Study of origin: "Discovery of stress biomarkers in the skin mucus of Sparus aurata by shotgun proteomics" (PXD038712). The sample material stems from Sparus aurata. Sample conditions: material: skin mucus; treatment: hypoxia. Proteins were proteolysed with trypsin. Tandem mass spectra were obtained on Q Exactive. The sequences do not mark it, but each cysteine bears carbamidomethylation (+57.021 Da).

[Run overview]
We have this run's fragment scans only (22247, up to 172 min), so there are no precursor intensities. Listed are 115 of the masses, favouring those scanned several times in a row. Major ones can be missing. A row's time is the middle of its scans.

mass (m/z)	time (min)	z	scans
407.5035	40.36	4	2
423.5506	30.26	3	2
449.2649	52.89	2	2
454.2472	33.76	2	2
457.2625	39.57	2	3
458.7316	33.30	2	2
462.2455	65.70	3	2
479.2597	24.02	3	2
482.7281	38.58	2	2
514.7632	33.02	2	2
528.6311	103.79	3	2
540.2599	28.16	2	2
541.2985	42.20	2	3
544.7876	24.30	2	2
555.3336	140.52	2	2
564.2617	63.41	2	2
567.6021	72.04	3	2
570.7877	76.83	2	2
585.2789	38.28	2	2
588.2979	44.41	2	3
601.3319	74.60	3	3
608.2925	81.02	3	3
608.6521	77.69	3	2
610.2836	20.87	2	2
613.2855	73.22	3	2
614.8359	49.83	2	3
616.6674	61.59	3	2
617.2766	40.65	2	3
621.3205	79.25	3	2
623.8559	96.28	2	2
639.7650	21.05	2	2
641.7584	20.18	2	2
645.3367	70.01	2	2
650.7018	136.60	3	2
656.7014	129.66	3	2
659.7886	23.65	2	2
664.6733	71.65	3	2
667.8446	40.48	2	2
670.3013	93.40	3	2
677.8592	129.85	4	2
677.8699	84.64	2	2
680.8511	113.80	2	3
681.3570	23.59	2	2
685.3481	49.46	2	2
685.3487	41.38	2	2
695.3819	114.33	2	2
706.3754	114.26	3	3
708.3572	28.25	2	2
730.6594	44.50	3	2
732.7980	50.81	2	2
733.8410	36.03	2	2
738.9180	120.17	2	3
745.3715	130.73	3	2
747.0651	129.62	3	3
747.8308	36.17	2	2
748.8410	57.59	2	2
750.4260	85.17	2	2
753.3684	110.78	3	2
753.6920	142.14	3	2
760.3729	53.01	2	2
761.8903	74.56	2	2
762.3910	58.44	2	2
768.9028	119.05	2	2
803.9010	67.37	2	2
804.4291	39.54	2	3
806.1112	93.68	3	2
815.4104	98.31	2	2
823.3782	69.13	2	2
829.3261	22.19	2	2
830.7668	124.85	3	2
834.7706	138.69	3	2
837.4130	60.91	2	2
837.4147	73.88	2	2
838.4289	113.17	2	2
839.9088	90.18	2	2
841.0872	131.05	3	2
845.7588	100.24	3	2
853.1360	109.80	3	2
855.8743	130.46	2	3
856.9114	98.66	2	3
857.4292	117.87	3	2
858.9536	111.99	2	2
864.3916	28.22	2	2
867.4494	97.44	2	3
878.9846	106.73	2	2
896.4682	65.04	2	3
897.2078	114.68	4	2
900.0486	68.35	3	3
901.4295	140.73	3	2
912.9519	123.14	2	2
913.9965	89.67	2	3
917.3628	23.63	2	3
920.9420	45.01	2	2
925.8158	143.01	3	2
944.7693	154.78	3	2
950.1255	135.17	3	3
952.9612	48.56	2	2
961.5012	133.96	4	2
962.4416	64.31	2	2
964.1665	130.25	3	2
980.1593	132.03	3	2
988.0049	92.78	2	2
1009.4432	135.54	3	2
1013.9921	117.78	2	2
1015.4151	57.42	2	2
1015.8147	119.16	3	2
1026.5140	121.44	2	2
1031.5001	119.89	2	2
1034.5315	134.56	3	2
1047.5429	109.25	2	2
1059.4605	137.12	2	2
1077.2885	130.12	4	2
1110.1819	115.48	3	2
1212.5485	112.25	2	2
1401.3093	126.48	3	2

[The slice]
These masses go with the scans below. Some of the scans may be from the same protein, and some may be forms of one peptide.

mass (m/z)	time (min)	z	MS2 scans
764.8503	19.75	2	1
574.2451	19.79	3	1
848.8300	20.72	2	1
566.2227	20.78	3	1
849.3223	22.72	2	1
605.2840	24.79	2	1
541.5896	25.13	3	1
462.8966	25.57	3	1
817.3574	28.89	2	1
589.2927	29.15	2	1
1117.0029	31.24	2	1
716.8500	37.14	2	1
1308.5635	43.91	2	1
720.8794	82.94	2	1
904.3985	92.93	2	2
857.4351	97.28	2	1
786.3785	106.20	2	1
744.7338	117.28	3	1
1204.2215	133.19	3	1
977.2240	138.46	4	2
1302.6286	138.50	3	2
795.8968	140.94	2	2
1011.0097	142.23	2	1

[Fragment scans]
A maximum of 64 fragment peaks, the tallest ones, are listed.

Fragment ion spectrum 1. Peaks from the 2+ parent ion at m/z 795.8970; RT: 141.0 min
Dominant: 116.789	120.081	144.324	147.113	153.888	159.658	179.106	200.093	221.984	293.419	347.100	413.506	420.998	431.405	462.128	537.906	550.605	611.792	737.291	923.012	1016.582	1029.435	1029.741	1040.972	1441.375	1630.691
Putative peptide: CGEDIALQIVDMVK (90%)
From: D-3-phosphoglycerate dehydrogenase (PHGDH, A0A671YUI3)
Peak labels: 147.113 = y1, 347.100 = b3, 462.128 = b4, 1016.582 = y9

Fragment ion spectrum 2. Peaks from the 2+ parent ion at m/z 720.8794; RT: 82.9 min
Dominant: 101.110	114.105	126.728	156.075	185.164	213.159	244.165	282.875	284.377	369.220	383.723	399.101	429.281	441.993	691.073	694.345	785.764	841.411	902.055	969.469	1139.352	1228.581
Putative peptide: VLASTQFEATFAR (90%)
From: Aminopeptidase (ERAP1, A0A671WWM2)
Peak labels: 185.164 = a2, 213.159 = b2, 694.345 = y6, 841.411 = y7, 969.469 = y8, 1228.581 = y11

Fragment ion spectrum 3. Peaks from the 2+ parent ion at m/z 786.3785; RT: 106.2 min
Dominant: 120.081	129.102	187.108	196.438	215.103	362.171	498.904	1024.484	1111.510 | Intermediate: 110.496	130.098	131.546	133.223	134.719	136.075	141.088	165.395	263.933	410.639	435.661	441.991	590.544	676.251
Putative peptide: DVFVSGSFNNWATK (90%)
From: Protein kinase, AMP-activated, beta 1 non-catalytic subunit, b (PRKAB1, A0A671U447)
Peak labels: 120.081 = F immonium, 129.102 = y1-H2O, 187.108 = a2, 215.103 = b2, 362.171 = b3, 1024.484 = y9, 1111.510 = y10

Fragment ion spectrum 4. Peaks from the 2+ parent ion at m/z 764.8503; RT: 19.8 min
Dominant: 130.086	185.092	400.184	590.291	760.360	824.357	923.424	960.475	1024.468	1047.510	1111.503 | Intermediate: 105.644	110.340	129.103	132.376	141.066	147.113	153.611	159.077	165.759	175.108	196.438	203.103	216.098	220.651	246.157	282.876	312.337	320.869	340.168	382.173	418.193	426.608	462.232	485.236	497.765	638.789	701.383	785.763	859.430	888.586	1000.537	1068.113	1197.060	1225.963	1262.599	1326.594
Putative peptide: TTSGASTVSM[+15.9949]GASEAR (99%)
From: Tumor protein 63 (p63) (TP63, A0A671UWB9)
Peak labels: 141.066 = int. AS-H2O, 159.077 = int. AS, 175.108 = a2, 185.092 = b2-H2O, 203.103 = b2, 216.098 = int. SGA, 246.157 = y2, 400.184 = b5-H2O, 418.193 = b5, 462.232 = y4, 590.291 = y6, 760.360 = y8-CH4SO, 824.357 = y8, 859.430 = y9-CH4SO, 923.424 = y9, 960.475 = y10-CH4SO, 1024.468 = y10, 1047.510 = y11-CH4SO, 1111.503 = y11, 1262.599 = y14-CH4SO, 1326.594 = y14

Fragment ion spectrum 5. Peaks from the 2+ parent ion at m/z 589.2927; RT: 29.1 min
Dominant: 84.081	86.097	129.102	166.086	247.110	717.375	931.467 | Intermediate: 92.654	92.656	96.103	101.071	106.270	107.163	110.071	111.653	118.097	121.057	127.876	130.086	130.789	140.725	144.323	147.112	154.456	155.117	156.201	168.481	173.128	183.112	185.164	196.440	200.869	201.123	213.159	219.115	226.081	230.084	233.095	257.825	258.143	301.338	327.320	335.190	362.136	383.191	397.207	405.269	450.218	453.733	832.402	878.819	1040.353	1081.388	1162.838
Putative peptide: VM[+15.9949]VDPAVDTSK (99%)
From: Filamin B (FLNB, A0A671XU40)
Peak labels: 84.081 = K-NH3 immonium, 129.102 = y1-H2O, 130.086 = y1-NH3, 147.112 = y1, 183.112 = b2-CH4SO, 219.115 = a2, 247.110 = b2, 335.190 = y3, 362.136 = int. M[+15.9949]VD, 383.191 = int. VDPA, 397.207 = b4-CH4SO, 450.218 = y4, 717.375 = y7, 832.402 = y8, 931.467 = y9

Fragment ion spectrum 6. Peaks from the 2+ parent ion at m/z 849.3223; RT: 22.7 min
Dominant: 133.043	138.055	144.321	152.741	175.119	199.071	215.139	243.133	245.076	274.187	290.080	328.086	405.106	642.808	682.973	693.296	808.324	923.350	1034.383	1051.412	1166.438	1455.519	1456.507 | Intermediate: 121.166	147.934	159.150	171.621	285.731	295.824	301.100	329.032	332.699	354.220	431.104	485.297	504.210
Putative peptide: IECEDQN[+0.9840]DGSCDVR (99%)
From: Filamin B (FLNB, A0A671XU40)
Peak labels: 133.043 = C(cam) immonium, 175.119 = y1, 215.139 = a2, 243.133 = b2, 245.076 = int. ED, 274.187 = y2, 290.080 = int. EC, 405.106 = int. CED, 693.296 = y6, 808.324 = y7, 923.350 = y8, 1034.383 = y9-NH3, 1051.412 = y9, 1166.438 = y10, 1455.519 = y12

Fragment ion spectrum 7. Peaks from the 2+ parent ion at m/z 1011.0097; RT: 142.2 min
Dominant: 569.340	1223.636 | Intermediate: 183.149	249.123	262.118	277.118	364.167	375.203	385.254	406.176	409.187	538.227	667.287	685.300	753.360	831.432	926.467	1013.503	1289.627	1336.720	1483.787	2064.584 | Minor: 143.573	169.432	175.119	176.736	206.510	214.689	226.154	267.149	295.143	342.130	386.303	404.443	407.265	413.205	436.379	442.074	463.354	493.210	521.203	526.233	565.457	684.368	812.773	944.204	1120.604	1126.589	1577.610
Putative peptide: EFFNFLPLSNQDPSPIR (99%)
From: Propionyl-CoA carboxylase beta chain, mitochondrial (PCCB, A0A671WPX5)
Peak labels: 175.119 = y1, 249.123 = a2, 262.118 = int. FN, 267.149 = int. FF-CO, 277.118 = b2, 295.143 = int. FF, 375.203 = int. NFL, 385.254 = y3, 406.176 = b3-H2O, 409.187 = int. FFN, 521.203 = b4-NH3, 538.227 = b4, 569.340 = y5, 667.287 = b5-H2O, 684.368 = y6, 685.300 = b5, 926.467 = y8, 1013.503 = y9, 1126.589 = y10, 1223.636 = y11, 1336.720 = y12, 1483.787 = y13

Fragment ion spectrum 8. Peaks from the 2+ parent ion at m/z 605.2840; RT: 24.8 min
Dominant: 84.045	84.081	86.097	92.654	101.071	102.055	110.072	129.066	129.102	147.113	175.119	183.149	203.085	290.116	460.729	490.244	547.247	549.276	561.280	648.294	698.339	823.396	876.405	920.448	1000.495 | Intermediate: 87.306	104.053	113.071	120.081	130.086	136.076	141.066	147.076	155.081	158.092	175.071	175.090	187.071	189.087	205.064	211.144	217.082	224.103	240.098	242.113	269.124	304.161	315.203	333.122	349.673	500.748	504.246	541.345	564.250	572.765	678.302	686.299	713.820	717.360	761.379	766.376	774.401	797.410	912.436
Putative peptide: MASPGCSSVSVK (90%)
From: Poly [ADP-ribose] polymerase (parp4, A0A671Z2W0)
Peak labels: 84.081 = K-NH3 immonium, 104.053 = M immonium, 129.102 = y1-H2O, 130.086 = y1-NH3, 147.113 = y1, 175.090 = a2, 203.085 = b2, 290.116 = b3, 315.203 = y3-H2O, 460.729 = y9(2+), 504.246 = y10(2+), 766.376 = y7, 823.396 = y8, 920.448 = y9
Looks chimeric with: M[+15.9949]GQDLTNEER/2 at m/z 604.76, with 175.119 = y1, 205.064 = b2, 304.161 = y2, 333.122 = b3, 547.247 = y4, 648.294 = y5, 761.379 = y6, 876.405 = y7

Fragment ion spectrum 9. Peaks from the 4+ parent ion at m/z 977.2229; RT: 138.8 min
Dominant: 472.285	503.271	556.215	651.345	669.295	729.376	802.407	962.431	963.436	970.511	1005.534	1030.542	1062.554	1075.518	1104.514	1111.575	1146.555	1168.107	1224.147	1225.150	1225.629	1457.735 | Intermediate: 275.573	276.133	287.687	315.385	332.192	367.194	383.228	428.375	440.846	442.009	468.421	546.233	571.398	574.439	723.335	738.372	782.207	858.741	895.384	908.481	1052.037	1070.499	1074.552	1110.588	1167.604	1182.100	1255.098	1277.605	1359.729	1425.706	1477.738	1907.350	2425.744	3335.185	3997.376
Putative peptide: YN[-17.0265]GTHIPESPLQFYVNHASSPSVTAYGPGLSYGVANK (35%); alternatively anything else (65%)
From: Filamin B (FLNB, A0A671XU40), if the peptide is right
Peak labels: 332.192 = y3, 503.271 = y10(2+), 556.215 = b5, 651.345 = y6, 669.295 = b6, 738.372 = y7, 895.384 = b8, 908.481 = y9, 1005.534 = y10, 1062.554 = y11, 1104.514 = b20-H2O(2+), 1225.629 = y12, 1255.098 = b23(2+)

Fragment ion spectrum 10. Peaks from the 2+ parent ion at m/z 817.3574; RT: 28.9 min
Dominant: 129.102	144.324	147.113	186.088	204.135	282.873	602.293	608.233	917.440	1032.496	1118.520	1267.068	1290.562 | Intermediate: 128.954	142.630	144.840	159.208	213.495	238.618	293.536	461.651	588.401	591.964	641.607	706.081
Putative peptide: GTGQGDSGGPLVCEDGK (90%)
From: trypsin (si:ch211-212d10.1, A0A671UG77)
Peak labels: 129.102 = y1-H2O, 147.113 = y1, 204.135 = y2, 608.233 = y5, 917.440 = y8, 1118.520 = y11, 1290.562 = y13

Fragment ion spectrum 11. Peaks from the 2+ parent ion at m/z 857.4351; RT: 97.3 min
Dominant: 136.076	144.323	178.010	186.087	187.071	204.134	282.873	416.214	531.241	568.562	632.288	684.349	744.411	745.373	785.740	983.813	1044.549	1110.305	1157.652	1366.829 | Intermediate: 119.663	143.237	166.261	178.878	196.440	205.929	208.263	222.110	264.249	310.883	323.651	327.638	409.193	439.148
Putative peptide: DAGQGQLSVLITDPDGK (99%)
From: Filamin B (FLNB, A0A671XU40)
Peak labels: 187.071 = b2, 204.134 = y2, 416.214 = y4, 531.241 = y5, 632.288 = y6, 745.373 = y7, 1044.549 = y10, 1157.652 = y11

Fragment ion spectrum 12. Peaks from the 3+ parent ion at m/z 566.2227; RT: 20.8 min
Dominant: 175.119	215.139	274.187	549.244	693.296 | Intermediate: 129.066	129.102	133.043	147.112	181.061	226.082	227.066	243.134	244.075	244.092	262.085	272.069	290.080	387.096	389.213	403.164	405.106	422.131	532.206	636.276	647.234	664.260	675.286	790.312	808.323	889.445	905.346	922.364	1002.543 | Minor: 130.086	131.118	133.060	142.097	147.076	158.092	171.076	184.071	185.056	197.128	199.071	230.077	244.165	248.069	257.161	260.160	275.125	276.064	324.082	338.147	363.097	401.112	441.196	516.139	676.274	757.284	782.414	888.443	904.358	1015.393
Relative to scan 6, the neutral mass is about 0.98 Da lighter. Shared peaks include that scan's b2, y1, y2, y6 and y7. Shifted by that mass: that scan's y8 to 922.364.
Putative peptide: IECEDQNDGSCDVR (99%)
From: Filamin B (FLNB, A0A671XU40)
Peak labels: 133.043 = C(cam) immonium, 158.092 = y1-NH3, 175.119 = y1, 215.139 = a2, 230.077 = int. ND, 243.134 = b2, 244.092 = int. DQ, 248.069 = int. SC, 257.161 = y2-NH3, 262.085 = int. EC-CO, 272.069 = int. EC-H2O, 274.187 = y2, 275.125 = y4(2+), 276.064 = int. CD, 290.080 = int. EC, 338.147 = y6-H2O(2+), 363.097 = int. SCD, 387.096 = int. CED-H2O, 389.213 = y3, 403.164 = b3, 405.106 = int. CED, 532.206 = b4, 549.244 = y4, 636.276 = y5, 647.234 = b5, 675.286 = y6-H2O, 676.274 = y6-NH3, 693.296 = y6, 757.284 = b6-H2O, 790.312 = y7-H2O, 808.323 = y7, 904.358 = y8-H2O, 905.346 = y8-NH3, 922.364 = y8

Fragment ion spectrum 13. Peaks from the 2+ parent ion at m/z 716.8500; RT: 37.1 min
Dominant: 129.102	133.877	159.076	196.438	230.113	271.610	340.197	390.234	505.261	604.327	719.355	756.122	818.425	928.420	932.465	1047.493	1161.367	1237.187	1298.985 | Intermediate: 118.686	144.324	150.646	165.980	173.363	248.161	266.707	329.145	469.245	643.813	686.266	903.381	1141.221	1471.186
Putative peptide: AGTGVDNVDVDAATK (99%)
From: D-3-phosphoglycerate dehydrogenase (PHGDH, A0A671YUI3)
Peak labels: 129.102 = y1-H2O, 159.076 = int. GT, 230.113 = b3, 248.161 = y2, 329.145 = int. VDN, 390.234 = y4, 505.261 = y5, 604.327 = y6, 643.813 = y13-H2O(2+), 719.355 = y7, 818.425 = y8, 932.465 = y9, 1047.493 = y10

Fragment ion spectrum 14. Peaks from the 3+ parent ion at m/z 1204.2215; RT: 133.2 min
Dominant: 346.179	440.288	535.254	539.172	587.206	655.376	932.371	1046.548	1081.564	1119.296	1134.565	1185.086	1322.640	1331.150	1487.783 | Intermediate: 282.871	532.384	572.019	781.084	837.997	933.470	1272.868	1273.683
Putative peptide: DNADGTYNVEYTPFEN[+0.9840]GVHNVQVLYDNTPVPK (45%); alternatively DNADGTYNVEYTPFENGVHN[+0.9840]VQVLYDNTPVPK (40%); alternatively anything else (15%)
Positional isomers that this scan does not fully resolve.
From: Filamin B (FLNB, A0A671XU40)
Peak labels under the best match: 346.179 = int. TPF, 440.288 = y4, 655.376 = y6, 932.371 = b9-H2O, 933.470 = y8, 1046.548 = y9, 1134.565 = y20(2+), 1185.086 = y21(2+), 1273.683 = y11, 1322.640 = y23-NH3(2+), 1331.150 = y23(2+)

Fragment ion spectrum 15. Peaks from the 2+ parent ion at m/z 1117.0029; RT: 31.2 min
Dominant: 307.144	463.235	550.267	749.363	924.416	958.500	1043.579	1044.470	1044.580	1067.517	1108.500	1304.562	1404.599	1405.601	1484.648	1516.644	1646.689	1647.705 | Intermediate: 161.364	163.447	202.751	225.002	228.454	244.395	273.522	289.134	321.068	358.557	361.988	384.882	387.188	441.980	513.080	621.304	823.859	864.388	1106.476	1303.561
Putative peptide: ESGITVNQTHCAADGAASGVCK (99%)
From: D-3-phosphoglycerate dehydrogenase (PHGDH, A0A671YUI3)
Peak labels: 289.134 = y2-H2O, 307.144 = y2, 387.188 = b4, 463.235 = y4, 550.267 = y5, 621.304 = y6, 749.363 = y8, 823.859 = y16(2+), 864.388 = y9, 1067.517 = b10, 1108.500 = precursor-NH3(2+), 1303.561 = y13, 1404.599 = y14, 1405.601 = y14+i, 1484.648 = b14

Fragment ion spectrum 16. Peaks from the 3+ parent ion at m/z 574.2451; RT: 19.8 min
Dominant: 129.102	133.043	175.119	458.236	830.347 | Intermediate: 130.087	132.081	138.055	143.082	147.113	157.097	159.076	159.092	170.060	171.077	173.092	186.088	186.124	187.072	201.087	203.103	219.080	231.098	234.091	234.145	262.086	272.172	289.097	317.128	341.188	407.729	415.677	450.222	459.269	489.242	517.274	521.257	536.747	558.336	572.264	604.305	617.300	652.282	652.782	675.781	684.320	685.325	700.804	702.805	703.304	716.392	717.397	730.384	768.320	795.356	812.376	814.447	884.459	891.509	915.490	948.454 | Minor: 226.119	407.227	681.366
Putative peptide: GVCTCAGGKPCDPADR (99%)
From: DNA (cytosine-5)-methyltransferase (DNMT1, A0A671WWL9)
Peak labels: 129.102 = a2, 133.043 = C(cam) immonium, 157.097 = b2, 175.119 = y1, 186.088 = int. AGG, 289.097 = int. CAG, 317.128 = b3, 415.677 = y7(2+), 458.236 = y4, 536.747 = y10(2+), 572.264 = y11(2+), 652.282 = y12(2+), 652.782 = y12(2+)+i, 702.805 = y13(2+), 703.304 = y13(2+)+i, 830.347 = y7

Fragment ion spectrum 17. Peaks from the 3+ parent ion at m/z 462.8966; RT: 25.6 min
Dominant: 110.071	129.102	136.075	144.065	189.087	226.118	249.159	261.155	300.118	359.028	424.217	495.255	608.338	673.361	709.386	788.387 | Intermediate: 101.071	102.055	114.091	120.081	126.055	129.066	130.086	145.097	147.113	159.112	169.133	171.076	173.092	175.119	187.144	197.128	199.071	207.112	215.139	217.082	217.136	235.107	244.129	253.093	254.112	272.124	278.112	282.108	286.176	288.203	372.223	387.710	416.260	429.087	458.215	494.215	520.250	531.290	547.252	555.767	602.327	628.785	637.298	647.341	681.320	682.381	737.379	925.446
Putative peptide: IYANHDAADQLR (99%)
From: Inter-alpha-trypsin inhibitor heavy chain 2 (ITIH2, A0A671XUQ4)
Peak labels: 101.071 = Q immonium, 110.071 = H immonium, 136.075 = Y immonium, 175.119 = y1, 249.159 = a2, 288.203 = y2, 416.260 = y3, 520.250 = y9(2+), 531.290 = y4, 547.252 = y10-NH3(2+), 555.767 = y10(2+), 602.327 = y5, 628.785 = y11-NH3(2+), 637.298 = y11(2+), 673.361 = y6, 788.387 = y7, 925.446 = y8

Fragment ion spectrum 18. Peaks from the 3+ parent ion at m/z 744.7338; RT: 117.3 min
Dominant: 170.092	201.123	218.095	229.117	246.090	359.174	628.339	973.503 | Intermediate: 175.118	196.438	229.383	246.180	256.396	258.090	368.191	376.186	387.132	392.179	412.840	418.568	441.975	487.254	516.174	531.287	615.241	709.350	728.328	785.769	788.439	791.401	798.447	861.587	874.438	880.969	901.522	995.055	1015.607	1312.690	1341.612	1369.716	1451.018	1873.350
Putative peptide: NMLLVGVHGPQIPCEEVLVK (90%)
From: Filamin B (FLNB, A0A671XU40)
Peak labels: 218.095 = a2, 246.090 = b2, 246.180 = y2, 359.174 = b3, 387.132 = int. PCE, 487.254 = y8(2+), 516.174 = int. PCEE, 615.241 = int. PCEEV, 728.328 = int. PCEEVL, 880.969 = y16(2+), 973.503 = y8
Looks chimeric with: DLYANTVLSGGTTM[+15.9949]YPGIADR/3 at m/z 744.36, with 175.118 = y1, 229.117 = b2, 392.179 = b3, 531.287 = y5, 628.339 = y6, 791.401 = y7, 1341.612 = y13

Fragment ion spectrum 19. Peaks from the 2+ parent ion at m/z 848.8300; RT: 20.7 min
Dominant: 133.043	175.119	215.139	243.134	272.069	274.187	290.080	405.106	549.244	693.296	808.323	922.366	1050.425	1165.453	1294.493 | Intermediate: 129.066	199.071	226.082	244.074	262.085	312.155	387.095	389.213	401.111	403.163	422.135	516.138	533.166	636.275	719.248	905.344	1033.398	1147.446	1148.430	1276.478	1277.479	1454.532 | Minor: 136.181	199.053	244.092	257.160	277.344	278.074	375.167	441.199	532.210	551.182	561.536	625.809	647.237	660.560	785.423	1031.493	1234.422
The same neutral mass as scan 12, at another charge and at about the same time. The peaks in common include that scan's y1, y2, y3, y4, y5, y6, y7 and y8.
Putative peptide: IECEDQNDGSCDVR (99%)
From: Filamin B (FLNB, A0A671XU40)
Peak labels: 133.043 = C(cam) immonium, 175.119 = y1, 215.139 = a2, 243.134 = b2, 244.092 = int. DQ, 257.160 = y2-NH3, 262.085 = int. EC-CO, 272.069 = int. EC-H2O, 274.187 = y2, 290.080 = int. EC, 375.167 = a3, 387.095 = int. CED-H2O, 389.213 = y3, 403.163 = b3, 405.106 = int. CED, 532.210 = b4, 533.166 = int. CEDQ, 549.244 = y4, 636.275 = y5, 647.237 = b5, 693.296 = y6, 719.248 = y12-NH3(2+), 808.323 = y7, 905.344 = y8-NH3, 922.366 = y8, 1033.398 = y9-NH3, 1050.425 = y9, 1147.446 = y10-H2O, 1165.453 = y10, 1276.478 = y11-H2O, 1277.479 = y11-NH3, 1294.493 = y11, 1454.532 = y12

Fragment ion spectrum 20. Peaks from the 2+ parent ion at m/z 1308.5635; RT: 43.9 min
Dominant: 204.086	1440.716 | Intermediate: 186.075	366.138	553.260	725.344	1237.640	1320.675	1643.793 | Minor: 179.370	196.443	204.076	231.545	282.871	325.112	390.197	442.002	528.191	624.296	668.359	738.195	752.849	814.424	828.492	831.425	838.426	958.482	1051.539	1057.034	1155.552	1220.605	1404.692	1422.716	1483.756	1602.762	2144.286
Putative peptide: SVVN[+1378.4757]ITAYNEK (90%)
From: Pro-cathepsin H (CTSH, A0A671XI91)
Peak labels: 186.075 = HexNAc-H2O oxonium, 204.086 = HexNAc oxonium, 366.138 = HexHexNAc oxonium, 390.197 = y3, 528.191 = Hex2HexNAc oxonium, 553.260 = y4, 624.296 = y5, 668.359 = b7-NH3, 725.344 = y6, 831.425 = b8-NH3, 838.426 = y7, 1051.539 = y9, 1237.640 = Y0, 1440.716 = Y1, 1643.793 = Y2

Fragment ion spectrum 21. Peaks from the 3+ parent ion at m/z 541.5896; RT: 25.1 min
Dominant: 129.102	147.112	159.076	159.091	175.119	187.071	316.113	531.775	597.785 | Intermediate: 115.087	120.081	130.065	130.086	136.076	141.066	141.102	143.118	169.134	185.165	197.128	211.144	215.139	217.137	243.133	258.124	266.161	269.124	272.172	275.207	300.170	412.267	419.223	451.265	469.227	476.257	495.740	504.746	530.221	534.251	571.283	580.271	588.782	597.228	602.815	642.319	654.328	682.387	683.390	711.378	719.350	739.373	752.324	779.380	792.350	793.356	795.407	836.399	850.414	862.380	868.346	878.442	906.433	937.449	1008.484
Putative peptide: DAELWASAHDDHKK (99%)
From: Saxitoxin and tetrodotoxin-binding protein 1-like (LOC115577674, A0A671UWA6)
Peak labels: 129.102 = y1-H2O, 130.086 = y1-NH3, 147.112 = y1, 159.076 = a2, 159.091 = W immonium, 187.071 = b2, 215.139 = int. EL-CO, 243.133 = int. EL, 258.124 = int. WA, 266.161 = int. HK, 275.207 = y2, 300.170 = int. LW, 316.113 = b3, 412.267 = y3, 469.227 = y8(2+), 495.740 = y9-H2O(2+), 504.746 = y9(2+), 588.782 = y10-H2O(2+), 597.785 = y10(2+), 642.319 = y5, 654.328 = y11(2+), 779.380 = y6, 850.414 = y7, 937.449 = y8, 1008.484 = y9

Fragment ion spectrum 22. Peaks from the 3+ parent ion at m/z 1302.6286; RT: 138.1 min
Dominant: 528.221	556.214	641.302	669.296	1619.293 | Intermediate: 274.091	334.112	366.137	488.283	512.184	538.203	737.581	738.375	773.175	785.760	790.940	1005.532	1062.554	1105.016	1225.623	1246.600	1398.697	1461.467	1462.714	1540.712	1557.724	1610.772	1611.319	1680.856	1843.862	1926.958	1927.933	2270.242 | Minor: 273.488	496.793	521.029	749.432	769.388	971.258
Putative peptide: YN[-17.0265]GTHIPESPLQFYVNHASSPSVTAYGPGLSYGVANK (35%); alternatively anything else (65%)
From: Filamin B (FLNB, A0A671XU40), if the peptide is right
Peak labels: 488.283 = y5, 528.221 = a5, 538.203 = b5-H2O, 556.214 = b5, 641.302 = a6, 669.296 = b6, 738.375 = y7, 1005.532 = y10, 1062.554 = y11, 1225.623 = y12, 1610.772 = y31-NH3(2+), 1619.293 = y31(2+), 1680.856 = y17, 1843.862 = b16

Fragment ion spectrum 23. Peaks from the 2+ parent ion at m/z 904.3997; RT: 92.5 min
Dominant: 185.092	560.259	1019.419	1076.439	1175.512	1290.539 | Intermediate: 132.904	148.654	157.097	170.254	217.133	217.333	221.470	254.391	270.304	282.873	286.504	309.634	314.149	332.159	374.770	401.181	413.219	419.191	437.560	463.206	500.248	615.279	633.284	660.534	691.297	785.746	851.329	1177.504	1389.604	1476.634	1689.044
Putative peptide: SPFSVDVGPACMPGACR (99%)
From: Filamin B (FLNB, A0A671XU40)
Peak labels: 157.097 = a2, 185.092 = b2, 314.149 = b3-H2O, 332.159 = b3, 401.181 = b4-H2O, 419.191 = b4, 463.206 = y4, 500.248 = b5-H2O, 560.259 = y5, 615.279 = b6-H2O, 633.284 = b6, 691.297 = y6, 851.329 = y7, 1019.419 = y9, 1076.439 = y10, 1175.512 = y11, 1290.539 = y12, 1389.604 = y13, 1476.634 = y14

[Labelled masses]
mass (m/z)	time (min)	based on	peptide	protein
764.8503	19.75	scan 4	TTSGASTVSM[+15.9949]GASEAR	TP63
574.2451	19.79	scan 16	GVCTCAGGKPCDPADR	DNMT1
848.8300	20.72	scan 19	IECEDQNDGSCDVR	FLNB
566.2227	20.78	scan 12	IECEDQNDGSCDVR	FLNB
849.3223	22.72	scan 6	IECEDQN[+0.9840]DGSCDVR	FLNB
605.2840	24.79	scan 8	MASPGCSSVSVK	parp4
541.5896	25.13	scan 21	DAELWASAHDDHKK	Saxitoxin and tetrodotoxin-binding protein 1-like (A0A671UWA6)
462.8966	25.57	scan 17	IYANHDAADQLR	ITIH2
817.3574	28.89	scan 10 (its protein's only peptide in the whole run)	GTGQGDSGGPLVCEDGK	si:ch211-212d10.1 (rests on one peptide)
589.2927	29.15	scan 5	VM[+15.9949]VDPAVDTSK	FLNB
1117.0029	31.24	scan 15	ESGITVNQTHCAADGAASGVCK	PHGDH
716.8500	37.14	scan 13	AGTGVDNVDVDAATK	PHGDH
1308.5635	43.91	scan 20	SVVN[+1378.4757]ITAYNEK	CTSH
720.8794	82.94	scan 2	VLASTQFEATFAR	ERAP1
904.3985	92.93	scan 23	SPFSVDVGPACMPGACR	FLNB
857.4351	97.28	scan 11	DAGQGQLSVLITDPDGK	FLNB
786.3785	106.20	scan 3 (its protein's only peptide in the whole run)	DVFVSGSFNNWATK	PRKAB1 (rests on one peptide)
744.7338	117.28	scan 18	NMLLVGVHGPQIPCEEVLVK	FLNB
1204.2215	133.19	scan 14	DNADGTYNVEYTPFEN[+0.9840]GVHNVQVLYDNTPVPK (site uncertain)	FLNB
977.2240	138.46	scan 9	YN[-17.0265]GTHIPESPLQFYVNHASSPSVTAYGPGLSYGVANK (only a guess)	FLNB, if the peptide is right
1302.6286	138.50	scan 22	YN[-17.0265]GTHIPESPLQFYVNHASSPSVTAYGPGLSYGVANK (only a guess)	FLNB, if the peptide is right
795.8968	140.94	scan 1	CGEDIALQIVDMVK	PHGDH
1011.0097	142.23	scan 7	EFFNFLPLSNQDPSPIR	PCCB

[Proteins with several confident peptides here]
- Scans 1, 13 and 15: 3 peptides of D-3-phosphoglycerate dehydrogenase (PHGDH, A0A671YUI3). These scans cover residues 76-90, 295-308 and 399-420 of its 528 residues.
- Scans 5, 6, 11, 12, 14, 18, 19 and 23: 6 peptides of Filamin B (FLNB, A0A671XU40). These scans cover residues 438-454, 592-605, 1217-1227, 1281-1312, 1542-1558 and 2546-2565 of its 2605 residues. Scans 9 and 22 may belong here too.